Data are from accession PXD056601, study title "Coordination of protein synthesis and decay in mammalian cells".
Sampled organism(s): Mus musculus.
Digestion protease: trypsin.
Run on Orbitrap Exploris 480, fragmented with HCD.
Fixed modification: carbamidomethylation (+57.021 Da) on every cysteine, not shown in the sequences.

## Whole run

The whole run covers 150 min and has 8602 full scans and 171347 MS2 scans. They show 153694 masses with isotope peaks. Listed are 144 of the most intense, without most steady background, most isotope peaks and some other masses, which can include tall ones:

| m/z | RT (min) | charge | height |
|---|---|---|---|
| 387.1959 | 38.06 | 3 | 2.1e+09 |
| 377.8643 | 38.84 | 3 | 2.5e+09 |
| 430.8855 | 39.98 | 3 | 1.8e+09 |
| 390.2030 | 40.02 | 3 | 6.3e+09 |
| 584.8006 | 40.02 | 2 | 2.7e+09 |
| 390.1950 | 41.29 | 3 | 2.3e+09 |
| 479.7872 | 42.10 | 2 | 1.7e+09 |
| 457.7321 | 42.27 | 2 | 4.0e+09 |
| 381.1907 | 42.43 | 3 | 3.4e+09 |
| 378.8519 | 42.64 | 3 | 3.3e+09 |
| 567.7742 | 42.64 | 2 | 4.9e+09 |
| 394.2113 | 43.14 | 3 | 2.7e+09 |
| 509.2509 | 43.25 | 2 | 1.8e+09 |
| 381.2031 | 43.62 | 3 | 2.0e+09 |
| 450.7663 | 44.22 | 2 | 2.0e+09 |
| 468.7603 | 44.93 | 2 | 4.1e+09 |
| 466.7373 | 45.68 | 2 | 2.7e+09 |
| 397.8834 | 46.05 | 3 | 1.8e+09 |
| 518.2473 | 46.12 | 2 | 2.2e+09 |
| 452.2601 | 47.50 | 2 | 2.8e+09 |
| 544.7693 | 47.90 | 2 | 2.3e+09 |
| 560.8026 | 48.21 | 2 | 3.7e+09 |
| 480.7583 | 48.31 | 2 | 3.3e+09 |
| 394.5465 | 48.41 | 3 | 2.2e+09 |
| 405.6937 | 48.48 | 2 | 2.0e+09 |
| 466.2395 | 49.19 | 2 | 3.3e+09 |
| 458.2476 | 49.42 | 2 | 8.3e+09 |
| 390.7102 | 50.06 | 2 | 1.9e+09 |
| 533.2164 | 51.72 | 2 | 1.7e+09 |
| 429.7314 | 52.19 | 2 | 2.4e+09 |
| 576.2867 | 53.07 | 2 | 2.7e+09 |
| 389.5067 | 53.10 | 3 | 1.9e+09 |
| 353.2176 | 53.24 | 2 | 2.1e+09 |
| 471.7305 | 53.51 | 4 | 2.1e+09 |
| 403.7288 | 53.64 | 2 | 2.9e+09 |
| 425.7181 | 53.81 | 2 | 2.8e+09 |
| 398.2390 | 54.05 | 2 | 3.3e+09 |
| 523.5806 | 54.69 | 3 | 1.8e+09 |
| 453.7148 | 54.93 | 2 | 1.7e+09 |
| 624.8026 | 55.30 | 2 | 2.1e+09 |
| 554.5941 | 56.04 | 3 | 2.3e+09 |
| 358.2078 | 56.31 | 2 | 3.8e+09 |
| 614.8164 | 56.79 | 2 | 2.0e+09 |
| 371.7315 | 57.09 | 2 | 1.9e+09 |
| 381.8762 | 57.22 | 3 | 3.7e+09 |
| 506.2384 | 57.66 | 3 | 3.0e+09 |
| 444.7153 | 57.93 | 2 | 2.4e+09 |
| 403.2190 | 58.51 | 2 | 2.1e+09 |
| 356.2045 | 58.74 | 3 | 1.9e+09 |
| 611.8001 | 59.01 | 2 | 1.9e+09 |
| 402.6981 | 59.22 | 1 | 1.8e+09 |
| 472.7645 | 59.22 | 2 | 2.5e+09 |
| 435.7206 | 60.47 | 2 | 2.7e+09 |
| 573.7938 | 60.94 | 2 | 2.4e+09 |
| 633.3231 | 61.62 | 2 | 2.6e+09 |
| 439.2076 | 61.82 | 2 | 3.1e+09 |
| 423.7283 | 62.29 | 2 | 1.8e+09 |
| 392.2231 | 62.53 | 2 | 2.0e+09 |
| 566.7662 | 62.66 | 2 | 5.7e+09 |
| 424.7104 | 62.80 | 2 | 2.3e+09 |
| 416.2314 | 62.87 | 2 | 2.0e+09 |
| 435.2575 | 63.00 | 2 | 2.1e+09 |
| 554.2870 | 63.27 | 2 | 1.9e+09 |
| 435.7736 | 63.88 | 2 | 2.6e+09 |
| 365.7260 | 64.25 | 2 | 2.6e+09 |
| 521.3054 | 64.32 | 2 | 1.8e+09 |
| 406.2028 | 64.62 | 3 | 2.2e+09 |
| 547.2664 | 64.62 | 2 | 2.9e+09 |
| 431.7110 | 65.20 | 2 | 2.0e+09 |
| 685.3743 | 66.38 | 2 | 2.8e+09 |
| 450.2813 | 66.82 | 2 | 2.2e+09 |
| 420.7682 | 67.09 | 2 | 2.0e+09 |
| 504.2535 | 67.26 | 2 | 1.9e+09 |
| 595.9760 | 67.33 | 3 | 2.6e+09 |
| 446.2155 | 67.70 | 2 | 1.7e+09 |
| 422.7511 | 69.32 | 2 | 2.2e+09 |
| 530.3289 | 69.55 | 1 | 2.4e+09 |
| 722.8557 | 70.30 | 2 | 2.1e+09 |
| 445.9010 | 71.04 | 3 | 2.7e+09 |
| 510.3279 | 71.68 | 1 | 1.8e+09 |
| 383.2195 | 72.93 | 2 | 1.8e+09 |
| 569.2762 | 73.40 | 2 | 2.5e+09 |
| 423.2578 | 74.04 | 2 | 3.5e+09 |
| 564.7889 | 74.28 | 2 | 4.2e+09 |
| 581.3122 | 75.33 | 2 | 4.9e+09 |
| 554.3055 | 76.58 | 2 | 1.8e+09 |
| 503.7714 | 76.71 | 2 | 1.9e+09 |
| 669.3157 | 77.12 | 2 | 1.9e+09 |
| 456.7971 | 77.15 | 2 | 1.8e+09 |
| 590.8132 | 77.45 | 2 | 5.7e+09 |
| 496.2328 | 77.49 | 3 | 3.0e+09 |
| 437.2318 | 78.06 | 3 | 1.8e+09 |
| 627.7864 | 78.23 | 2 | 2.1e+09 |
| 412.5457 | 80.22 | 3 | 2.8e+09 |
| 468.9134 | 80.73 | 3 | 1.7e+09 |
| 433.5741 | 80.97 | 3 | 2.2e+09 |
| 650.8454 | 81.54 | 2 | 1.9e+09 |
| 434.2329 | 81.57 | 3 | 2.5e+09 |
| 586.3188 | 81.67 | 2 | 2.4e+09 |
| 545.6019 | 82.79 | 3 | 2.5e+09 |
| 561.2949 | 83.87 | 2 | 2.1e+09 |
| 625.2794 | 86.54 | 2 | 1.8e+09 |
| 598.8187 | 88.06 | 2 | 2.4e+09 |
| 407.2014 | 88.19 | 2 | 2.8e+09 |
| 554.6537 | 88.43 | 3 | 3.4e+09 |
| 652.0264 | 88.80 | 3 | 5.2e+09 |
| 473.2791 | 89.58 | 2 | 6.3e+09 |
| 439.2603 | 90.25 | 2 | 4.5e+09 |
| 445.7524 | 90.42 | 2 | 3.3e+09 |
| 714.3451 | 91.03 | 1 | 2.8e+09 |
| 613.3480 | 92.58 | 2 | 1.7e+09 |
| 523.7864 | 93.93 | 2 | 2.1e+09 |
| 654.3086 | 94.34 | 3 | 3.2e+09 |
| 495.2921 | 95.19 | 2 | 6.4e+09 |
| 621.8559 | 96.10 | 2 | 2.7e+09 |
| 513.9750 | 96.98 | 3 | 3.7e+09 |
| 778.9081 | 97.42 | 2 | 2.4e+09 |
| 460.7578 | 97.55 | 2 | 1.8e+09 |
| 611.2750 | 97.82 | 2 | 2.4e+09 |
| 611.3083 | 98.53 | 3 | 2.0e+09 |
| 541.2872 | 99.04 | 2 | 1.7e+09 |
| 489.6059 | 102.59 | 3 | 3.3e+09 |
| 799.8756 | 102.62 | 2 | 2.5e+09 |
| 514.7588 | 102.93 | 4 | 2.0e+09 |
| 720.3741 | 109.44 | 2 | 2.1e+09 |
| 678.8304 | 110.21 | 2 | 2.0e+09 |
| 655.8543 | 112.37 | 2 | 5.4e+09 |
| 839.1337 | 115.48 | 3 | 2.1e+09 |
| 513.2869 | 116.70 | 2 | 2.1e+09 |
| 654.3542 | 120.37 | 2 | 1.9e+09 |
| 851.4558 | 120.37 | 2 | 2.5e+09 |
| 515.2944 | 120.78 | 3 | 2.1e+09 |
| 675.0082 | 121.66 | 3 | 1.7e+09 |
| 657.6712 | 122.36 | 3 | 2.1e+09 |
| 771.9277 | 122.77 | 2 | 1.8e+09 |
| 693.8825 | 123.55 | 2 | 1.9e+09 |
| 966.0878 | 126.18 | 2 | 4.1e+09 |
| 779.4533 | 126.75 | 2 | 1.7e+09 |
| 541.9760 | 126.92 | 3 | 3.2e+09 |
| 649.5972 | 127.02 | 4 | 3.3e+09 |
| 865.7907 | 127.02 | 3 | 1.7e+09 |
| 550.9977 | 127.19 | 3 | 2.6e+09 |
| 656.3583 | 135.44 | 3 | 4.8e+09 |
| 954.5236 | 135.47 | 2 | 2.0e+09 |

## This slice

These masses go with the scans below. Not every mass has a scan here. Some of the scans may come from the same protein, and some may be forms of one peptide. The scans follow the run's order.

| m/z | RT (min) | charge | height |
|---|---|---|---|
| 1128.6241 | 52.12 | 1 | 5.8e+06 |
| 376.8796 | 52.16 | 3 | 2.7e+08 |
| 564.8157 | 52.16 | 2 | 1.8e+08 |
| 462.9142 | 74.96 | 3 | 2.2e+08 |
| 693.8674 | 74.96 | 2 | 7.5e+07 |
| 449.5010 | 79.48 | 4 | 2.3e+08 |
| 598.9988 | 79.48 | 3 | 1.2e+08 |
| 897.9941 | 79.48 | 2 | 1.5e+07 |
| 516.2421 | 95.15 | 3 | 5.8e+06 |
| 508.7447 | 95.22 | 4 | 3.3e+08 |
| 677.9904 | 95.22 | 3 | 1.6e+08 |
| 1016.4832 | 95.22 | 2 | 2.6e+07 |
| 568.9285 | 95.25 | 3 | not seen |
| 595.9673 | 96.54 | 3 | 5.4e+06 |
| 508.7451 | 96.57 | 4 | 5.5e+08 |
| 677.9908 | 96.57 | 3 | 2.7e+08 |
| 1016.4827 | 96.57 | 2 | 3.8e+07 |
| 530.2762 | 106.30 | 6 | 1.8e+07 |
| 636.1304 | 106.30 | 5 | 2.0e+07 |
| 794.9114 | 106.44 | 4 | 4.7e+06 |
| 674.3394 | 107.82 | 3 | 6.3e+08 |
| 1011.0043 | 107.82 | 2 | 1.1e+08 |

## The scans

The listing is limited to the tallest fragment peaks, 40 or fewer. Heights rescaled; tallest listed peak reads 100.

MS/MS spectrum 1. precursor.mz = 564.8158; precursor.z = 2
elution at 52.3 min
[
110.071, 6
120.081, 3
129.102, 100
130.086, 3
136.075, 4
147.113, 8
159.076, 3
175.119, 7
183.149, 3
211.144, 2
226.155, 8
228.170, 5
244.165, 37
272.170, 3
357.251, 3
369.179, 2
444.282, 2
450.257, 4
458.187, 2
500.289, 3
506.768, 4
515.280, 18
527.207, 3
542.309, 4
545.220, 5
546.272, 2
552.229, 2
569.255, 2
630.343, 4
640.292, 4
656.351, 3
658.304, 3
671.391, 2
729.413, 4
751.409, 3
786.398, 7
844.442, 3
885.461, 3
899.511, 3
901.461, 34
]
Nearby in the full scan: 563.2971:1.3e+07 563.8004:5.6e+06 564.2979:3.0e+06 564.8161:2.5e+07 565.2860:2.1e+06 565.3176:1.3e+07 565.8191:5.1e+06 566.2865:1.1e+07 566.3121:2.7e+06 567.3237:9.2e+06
Peak identities: y1 = 147.113; y2 = 244.165; y3 = 357.251; y4 = 444.282; y6 = 630.343; y7 = 729.413; y8 = 844.442; y9 = 901.461; y10^2 = 515.280; b2 = 228.170; b9 = 885.461; y1-18 = 129.102; y1-17 = 130.086; y2-18 = 226.155; y10-17^2 = 506.768; b2-17 = 211.144; int AS = 159.076
Best candidate: VKGDVDASLPK - 0.99
Protein: AHNAK nucleoprotein (Ahnak, E9Q616)

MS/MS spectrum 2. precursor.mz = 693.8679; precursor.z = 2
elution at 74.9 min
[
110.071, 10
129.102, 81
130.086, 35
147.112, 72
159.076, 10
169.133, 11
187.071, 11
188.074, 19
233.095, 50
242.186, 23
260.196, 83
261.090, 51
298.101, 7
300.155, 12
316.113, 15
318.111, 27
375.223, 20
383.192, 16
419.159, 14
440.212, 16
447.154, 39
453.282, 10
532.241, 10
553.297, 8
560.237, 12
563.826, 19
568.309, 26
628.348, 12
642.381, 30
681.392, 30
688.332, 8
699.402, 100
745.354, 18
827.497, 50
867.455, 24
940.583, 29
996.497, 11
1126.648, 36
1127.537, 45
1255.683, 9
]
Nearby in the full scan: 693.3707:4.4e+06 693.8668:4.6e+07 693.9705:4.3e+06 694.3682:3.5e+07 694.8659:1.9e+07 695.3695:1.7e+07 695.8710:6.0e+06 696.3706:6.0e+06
Peak identities: y1 = 147.112; y2 = 260.196; y3 = 375.223; y6 = 642.381; y7 = 699.402; y8 = 827.497; y9 = 940.583; y11 = 1126.648; y11^2 = 563.826; y12 = 1255.683; y12^2 = 628.348; b2 = 261.090; b3 = 318.111; b4 = 447.154; b5 = 560.237; b6 = 688.332; b7 = 745.354; b11 = 1127.537; y1-18 = 129.102; y1-17 = 130.086; y2-18 = 242.186; y7-18 = 681.392; a2 = 233.095; a4 = 419.159; a5 = 532.241; int EG-28 = 159.076; int EG = 187.071; int EGE-18 = 298.101; int GEL = 300.155; int EGE = 316.113; int PGID = 383.192
Best candidate: MEGELKGPGIDIK - 0.99
Protein: AHNAK nucleoprotein (Ahnak, E9Q616)

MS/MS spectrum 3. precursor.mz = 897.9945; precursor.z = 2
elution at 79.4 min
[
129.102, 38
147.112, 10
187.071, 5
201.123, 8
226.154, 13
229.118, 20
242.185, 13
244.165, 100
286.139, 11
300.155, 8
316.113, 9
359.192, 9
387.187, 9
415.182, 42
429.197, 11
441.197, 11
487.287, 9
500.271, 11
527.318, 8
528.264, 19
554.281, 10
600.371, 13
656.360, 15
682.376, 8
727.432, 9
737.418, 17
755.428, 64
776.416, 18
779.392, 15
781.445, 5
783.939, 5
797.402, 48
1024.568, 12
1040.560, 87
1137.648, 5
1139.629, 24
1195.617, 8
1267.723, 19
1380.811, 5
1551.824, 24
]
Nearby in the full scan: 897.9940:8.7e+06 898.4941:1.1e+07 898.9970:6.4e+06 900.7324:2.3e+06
Peak identities: y1 = 147.112; y2 = 244.165; y3 = 359.192; y4 = 487.287; y5 = 600.371; y9 = 1040.560; y10 = 1139.629; y11 = 1267.723; y12 = 1380.811; y14^2 = 783.939; b2 = 229.118; b3 = 286.139; b4 = 415.182; b5 = 528.264; b6 = 656.360; b7 = 755.428; b11 = 1195.617; b14 = 1551.824; b14^2 = 776.416; y1-18 = 129.102; y2-18 = 226.154; b7-18 = 737.418; a2 = 201.123; a4 = 387.187; a5 = 500.271; a7 = 727.432; int EG = 187.071; int IK = 242.185; int GEI = 300.155; int EGE = 316.113; int EGEI = 429.197; int PEVD = 441.197; int PEVDI = 554.281; int PEVDIK = 682.376
Best candidate: VEGEIKVPEVDIKDPK - 0.99
Protein: AHNAK nucleoprotein (Ahnak, E9Q616)

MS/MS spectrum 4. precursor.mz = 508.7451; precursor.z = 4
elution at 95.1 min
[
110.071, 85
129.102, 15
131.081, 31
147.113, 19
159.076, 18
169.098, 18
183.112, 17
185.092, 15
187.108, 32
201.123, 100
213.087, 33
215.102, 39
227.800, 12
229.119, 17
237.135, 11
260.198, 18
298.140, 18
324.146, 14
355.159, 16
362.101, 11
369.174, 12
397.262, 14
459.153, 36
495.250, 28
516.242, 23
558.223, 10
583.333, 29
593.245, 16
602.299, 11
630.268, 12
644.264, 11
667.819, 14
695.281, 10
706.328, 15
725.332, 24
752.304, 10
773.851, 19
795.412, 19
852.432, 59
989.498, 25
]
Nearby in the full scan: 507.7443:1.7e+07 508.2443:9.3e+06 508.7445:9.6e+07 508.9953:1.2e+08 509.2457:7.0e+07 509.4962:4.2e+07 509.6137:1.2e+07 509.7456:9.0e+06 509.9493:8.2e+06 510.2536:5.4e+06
Peak identities: y1 = 147.113; y2 = 260.198; y3 = 397.262; y4 = 583.333; y6 = 795.412; y7 = 852.432; y8 = 989.498; y8^2 = 495.250; y10^2 = 602.299; y11^2 = 667.819; y13^2 = 773.851; y13^3 = 516.242; b2 = 215.102; b14^2 = 725.332; y1-18 = 129.102; a2 = 187.108; int SA-28 = 131.081; int SA = 159.076; int AP = 169.098; int IS-18 = 183.112; int PD-28 = 185.092; int IS = 201.123; int PD = 213.087; int DI = 229.119; int VH = 237.135; int WH = 324.146; int DMD = 362.101; int PDMD = 459.153; int PDMDV = 558.223; int PDMDVH = 695.281; imm H = 110.071
Best candidate: VDISAPDMDVHGPDWHLK - 0.99
Protein: AHNAK nucleoprotein (Ahnak, E9Q616)

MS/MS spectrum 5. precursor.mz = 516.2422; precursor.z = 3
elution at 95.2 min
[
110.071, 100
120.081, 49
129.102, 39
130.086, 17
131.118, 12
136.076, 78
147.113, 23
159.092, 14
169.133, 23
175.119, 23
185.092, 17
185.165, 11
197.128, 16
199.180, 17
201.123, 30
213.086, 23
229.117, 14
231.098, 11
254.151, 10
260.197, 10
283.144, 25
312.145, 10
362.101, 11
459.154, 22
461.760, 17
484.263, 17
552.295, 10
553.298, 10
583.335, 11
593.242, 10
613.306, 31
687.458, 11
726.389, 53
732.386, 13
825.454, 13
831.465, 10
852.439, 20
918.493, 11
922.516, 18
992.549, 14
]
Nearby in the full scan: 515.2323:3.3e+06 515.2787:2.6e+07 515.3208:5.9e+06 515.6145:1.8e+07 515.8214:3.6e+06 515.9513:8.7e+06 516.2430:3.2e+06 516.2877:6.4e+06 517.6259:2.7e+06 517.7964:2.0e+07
Against scan 4, the neutral mass is about 485.25 Da lighter. Recurring here: that scan's y1, y2, y4 and y7.
Peak identities: y1 = 147.113; y2 = 260.197; y4 = 583.335; y7 = 852.439; b2 = 213.086; b4 = 459.154; y1-18 = 129.102; y1-17 = 130.086; a2 = 185.092; int DMD = 362.101; imm H = 110.071; imm W = 159.092
Best candidate: PDMDVHGPDWHLK - 0.99
Protein: AHNAK nucleoprotein (Ahnak, E9Q616)

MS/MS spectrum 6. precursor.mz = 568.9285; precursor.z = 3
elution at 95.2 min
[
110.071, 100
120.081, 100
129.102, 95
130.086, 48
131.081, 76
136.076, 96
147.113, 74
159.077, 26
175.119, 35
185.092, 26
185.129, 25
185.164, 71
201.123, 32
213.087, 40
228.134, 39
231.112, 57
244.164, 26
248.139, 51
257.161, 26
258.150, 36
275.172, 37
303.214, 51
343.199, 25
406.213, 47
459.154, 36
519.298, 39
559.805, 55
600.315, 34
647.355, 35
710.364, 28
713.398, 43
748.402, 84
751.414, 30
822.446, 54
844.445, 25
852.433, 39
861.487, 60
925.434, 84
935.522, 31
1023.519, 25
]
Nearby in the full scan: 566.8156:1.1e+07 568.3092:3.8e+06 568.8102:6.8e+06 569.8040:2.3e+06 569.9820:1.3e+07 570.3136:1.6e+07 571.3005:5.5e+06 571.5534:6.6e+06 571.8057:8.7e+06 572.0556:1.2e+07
Peak identities: y1 = 147.113; y7 = 852.433; b2 = 159.077; y1-18 = 129.102; y1-17 = 130.086; a2 = 131.081; a3 = 228.134; int PDMD = 459.154; imm H = 110.071
Best candidate: SAPDMDVHGPDWHLK - 0.60; or none of these - 0.40
Protein: AHNAK nucleoprotein (Ahnak, E9Q616), if the peptide is right

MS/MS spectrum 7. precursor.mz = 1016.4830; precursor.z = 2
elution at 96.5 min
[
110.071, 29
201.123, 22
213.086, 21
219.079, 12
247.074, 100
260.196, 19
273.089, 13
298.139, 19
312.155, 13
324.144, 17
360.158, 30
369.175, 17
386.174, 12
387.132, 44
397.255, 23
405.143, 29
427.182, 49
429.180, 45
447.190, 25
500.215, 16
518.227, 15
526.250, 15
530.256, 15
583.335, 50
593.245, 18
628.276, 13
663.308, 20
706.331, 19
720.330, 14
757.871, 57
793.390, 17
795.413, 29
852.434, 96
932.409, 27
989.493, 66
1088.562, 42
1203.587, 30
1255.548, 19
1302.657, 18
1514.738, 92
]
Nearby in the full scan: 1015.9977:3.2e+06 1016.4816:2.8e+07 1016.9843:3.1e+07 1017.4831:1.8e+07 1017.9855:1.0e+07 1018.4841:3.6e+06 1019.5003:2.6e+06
Peak identities: y2 = 260.196; y3 = 397.255; y4 = 583.335; y6 = 795.413; y7 = 852.434; y8 = 989.493; y9 = 1088.562; y10 = 1203.587; y11 = 1302.657; y13 = 1514.738; y13^2 = 757.871; y14^2 = 793.390; b2 = 247.074; b3 = 360.158; b4 = 447.190; b5 = 518.227; b4-18 = 429.180; b5-18 = 500.215; a2 = 219.079; int IS = 201.123; int PD = 213.086; int PDV = 312.155; int WH = 324.144; int PDVD = 427.182; int PDVDV = 526.250; int PDVDVH = 663.308; imm H = 110.071
Best candidate: MDISAPDVDVHGPDWHLK - 0.99
Protein: AHNAK nucleoprotein (Ahnak, E9Q616)

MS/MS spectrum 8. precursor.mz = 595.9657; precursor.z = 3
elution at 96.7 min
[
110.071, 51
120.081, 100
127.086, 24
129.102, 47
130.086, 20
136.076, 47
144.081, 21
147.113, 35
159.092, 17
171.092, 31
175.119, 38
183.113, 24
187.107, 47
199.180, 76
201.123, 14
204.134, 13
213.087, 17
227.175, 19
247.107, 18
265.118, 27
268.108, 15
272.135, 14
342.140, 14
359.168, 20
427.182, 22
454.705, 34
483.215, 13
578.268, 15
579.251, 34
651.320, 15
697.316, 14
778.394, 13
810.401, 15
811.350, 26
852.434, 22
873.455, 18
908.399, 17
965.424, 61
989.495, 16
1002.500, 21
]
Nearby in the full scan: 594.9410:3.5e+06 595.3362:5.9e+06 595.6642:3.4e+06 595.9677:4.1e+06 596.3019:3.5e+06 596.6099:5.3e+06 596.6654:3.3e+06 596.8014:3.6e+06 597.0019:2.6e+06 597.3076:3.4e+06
Peak identities: y1 = 147.113; y7 = 852.434; y8 = 989.495; b2 = 201.123; y1-18 = 129.102; y1-17 = 130.086; y6-17 = 778.394; b2-18 = 183.113; imm H = 110.071; imm W = 159.092
Best candidate: ISAPDVDVHGPDWHLK - 0.85; or none of these - 0.15
Protein: AHNAK nucleoprotein (Ahnak, E9Q616)

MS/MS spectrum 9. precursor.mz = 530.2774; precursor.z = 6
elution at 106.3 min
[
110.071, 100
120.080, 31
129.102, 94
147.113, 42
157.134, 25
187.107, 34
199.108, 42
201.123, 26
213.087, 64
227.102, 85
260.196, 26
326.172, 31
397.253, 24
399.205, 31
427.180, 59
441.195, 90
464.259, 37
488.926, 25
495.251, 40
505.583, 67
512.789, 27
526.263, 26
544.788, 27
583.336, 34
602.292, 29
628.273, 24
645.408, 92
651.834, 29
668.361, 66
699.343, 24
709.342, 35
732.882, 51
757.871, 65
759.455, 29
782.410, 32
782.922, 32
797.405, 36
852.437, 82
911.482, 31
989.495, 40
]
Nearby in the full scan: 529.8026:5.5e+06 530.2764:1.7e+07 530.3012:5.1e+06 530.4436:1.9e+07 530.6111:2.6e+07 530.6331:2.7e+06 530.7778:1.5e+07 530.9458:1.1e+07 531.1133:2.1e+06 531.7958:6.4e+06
Peak identities: y1 = 147.113; y2 = 260.196; y3 = 397.253; y4 = 583.336; y7 = 852.437; y8 = 989.495; y8^2 = 495.251; y9^2 = 544.788; y10^2 = 602.292; y11^2 = 651.834; y12^2 = 709.342; y13^2 = 757.871; y13^3 = 505.583; b3 = 326.172; b12^2 = 668.361; b14^2 = 782.410; y1-18 = 129.102; int PE-28 = 199.108; int DP = 213.087; int PE = 227.102; int DVPD = 427.180; int PEVD = 441.195; imm H = 110.071
Best candidate: VPEVDIKDPKVDIDVPDVDVHGPDWHLK - 0.99
Protein: AHNAK nucleoprotein (Ahnak, E9Q616)

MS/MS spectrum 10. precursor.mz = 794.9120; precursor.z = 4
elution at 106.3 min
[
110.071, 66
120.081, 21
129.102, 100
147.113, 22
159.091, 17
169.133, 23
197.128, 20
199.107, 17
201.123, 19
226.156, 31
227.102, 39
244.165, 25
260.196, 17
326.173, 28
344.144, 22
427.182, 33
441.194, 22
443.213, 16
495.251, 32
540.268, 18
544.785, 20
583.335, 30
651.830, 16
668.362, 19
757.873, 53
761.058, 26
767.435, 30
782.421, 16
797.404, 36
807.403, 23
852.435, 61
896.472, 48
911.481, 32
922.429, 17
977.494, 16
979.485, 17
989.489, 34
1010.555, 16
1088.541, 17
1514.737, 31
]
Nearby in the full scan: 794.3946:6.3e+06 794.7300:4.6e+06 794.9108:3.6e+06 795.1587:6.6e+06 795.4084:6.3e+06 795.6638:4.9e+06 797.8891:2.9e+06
Same neutral mass as scan 9, at another charge and at about the same time. Recurring here: that scan's y2, y4, y7, y8, y8^2, y9^2, y11^2 and y13^2.
Peak identities: y1 = 147.113; y2 = 260.196; y4 = 583.335; y7 = 852.435; y8 = 989.489; y8^2 = 495.251; y9^2 = 544.785; y11^2 = 651.830; y13 = 1514.737; y13^2 = 757.873; y14^2 = 807.403; y20^3 = 761.058; b2 = 197.128; b3 = 326.173; b5 = 540.268; b8 = 896.472; b12^2 = 668.362; b14^2 = 782.421; y1-18 = 129.102; a2 = 169.133; int PE-28 = 199.107; int PK = 226.156; int PE = 227.102; int EVD = 344.144; int DVPD = 427.182; int PEVD = 441.194; int VDID = 443.213; imm H = 110.071; imm W = 159.091
Best candidate: VPEVDIKDPKVDIDVPDVDVHGPDWHLK - 0.99
Protein: AHNAK nucleoprotein (Ahnak, E9Q616)

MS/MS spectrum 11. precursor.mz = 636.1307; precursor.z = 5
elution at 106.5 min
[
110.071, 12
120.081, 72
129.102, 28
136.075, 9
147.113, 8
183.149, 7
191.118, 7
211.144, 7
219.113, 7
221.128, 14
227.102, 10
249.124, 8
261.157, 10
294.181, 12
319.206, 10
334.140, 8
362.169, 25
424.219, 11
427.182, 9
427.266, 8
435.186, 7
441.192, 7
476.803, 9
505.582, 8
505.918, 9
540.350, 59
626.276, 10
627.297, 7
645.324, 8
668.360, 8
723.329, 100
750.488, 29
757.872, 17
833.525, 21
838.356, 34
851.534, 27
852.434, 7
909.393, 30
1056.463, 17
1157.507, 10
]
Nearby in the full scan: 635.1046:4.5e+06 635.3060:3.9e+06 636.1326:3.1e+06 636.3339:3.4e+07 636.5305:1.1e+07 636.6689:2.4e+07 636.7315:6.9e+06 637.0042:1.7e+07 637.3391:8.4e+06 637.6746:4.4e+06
The same neutral mass as scan 10, in a different charge state and at about the same time. Recurring here: that scan's b12^2, y1, y7 and y13^2.
Peak identities: y1 = 147.113; y7 = 852.434; y13^2 = 757.872; y13^3 = 505.582; b12^2 = 668.360; y1-18 = 129.102; imm H = 110.071; y13^3 isotope = 505.918
Best candidate: VPEVDIKDPKVDIDVPDVDVHGPDWHLK - 0.60; or none of these - 0.40
Protein: AHNAK nucleoprotein (Ahnak, E9Q616), if the peptide is right
Probable co-eluting peptide: KQGLLPLTFADPSDYNK, 3+, precursor 636.33. Ions: y2 = 261.157; y3 = 424.219; b4 = 427.266; b5 = 540.350; y5 = 626.276; y6 = 723.329; b7 = 750.488; y7 = 838.356; b8 = 851.534; y8 = 909.393; y9 = 1056.463; y10 = 1157.507

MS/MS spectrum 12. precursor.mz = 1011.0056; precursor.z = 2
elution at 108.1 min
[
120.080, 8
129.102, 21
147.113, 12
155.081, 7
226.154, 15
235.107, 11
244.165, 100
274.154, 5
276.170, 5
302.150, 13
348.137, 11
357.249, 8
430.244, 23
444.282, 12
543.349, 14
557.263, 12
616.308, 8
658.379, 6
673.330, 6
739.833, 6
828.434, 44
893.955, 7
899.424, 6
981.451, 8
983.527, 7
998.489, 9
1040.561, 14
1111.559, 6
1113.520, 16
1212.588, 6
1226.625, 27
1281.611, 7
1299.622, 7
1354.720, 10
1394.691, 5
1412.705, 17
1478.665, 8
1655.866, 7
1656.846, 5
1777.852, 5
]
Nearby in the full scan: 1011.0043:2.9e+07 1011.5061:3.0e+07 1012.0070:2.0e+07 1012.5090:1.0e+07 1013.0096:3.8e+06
Peak identities: y1 = 147.113; y2 = 244.165; y3 = 357.249; y4 = 444.282; y5 = 543.349; y6 = 658.379; y10 = 1040.561; y12 = 1226.625; y13 = 1354.720; y16 = 1655.866; y16^2 = 828.434; y17^2 = 893.955; b2 = 235.107; b9 = 981.451; b14 = 1478.665; b14^2 = 739.833; b17 = 1777.852; y1-18 = 129.102; y2-18 = 226.154; b3-18 = 348.137; int PG = 155.081; int FK = 276.170; int PGF = 302.150; int PGFK = 430.244; int PGFKGE = 616.308; imm F = 120.080
Best candidate: FSMPGFKGEGPEVDVSLPK - 0.99
Protein: AHNAK nucleoprotein (Ahnak, E9Q616)

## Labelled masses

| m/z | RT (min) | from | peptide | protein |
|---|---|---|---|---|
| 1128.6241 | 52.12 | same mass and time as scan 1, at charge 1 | VKGDVDASLPK | Ahnak |
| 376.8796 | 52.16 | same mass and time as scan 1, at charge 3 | VKGDVDASLPK | Ahnak |
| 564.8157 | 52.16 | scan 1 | VKGDVDASLPK | Ahnak |
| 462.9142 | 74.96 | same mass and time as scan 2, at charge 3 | MEGELKGPGIDIK | Ahnak |
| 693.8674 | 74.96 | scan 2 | MEGELKGPGIDIK | Ahnak |
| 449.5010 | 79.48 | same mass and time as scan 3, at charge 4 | VEGEIKVPEVDIKDPK | Ahnak |
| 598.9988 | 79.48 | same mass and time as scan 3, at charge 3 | VEGEIKVPEVDIKDPK | Ahnak |
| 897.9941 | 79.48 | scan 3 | VEGEIKVPEVDIKDPK | Ahnak |
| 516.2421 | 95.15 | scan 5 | PDMDVHGPDWHLK | Ahnak |
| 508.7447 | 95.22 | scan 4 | VDISAPDMDVHGPDWHLK | Ahnak |
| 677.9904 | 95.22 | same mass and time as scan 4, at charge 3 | VDISAPDMDVHGPDWHLK | Ahnak |
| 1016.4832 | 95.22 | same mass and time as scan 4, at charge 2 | VDISAPDMDVHGPDWHLK | Ahnak |
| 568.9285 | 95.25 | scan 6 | SAPDMDVHGPDWHLK (uncertain) | Ahnak, if the peptide is right |
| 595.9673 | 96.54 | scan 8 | ISAPDVDVHGPDWHLK | Ahnak |
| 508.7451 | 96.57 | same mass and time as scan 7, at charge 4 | MDISAPDVDVHGPDWHLK | Ahnak |
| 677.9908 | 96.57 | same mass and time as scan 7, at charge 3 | MDISAPDVDVHGPDWHLK | Ahnak |
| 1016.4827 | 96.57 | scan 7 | MDISAPDVDVHGPDWHLK | Ahnak |
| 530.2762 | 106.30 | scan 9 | VPEVDIKDPKVDIDVPDVDVHGPDWHLK | Ahnak |
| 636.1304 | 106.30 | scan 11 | VPEVDIKDPKVDIDVPDVDVHGPDWHLK (uncertain) | Ahnak, if the peptide is right |
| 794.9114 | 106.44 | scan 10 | VPEVDIKDPKVDIDVPDVDVHGPDWHLK | Ahnak |
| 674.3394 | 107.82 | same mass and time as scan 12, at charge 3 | FSMPGFKGEGPEVDVSLPK | Ahnak |
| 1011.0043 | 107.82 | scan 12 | FSMPGFKGEGPEVDVSLPK | Ahnak |

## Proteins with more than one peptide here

- Scans 1, 2, 3, 4, 5, 7, 8, 9, 10 and 12: 9 peptides of AHNAK nucleoprotein (Ahnak, E9Q616). These scans cover residues 3338-3356, 3552-3585, 3948-3965, 4076-4093 and 4177-4200 of its 5656 residues. Scans 6 and 11 may belong here too.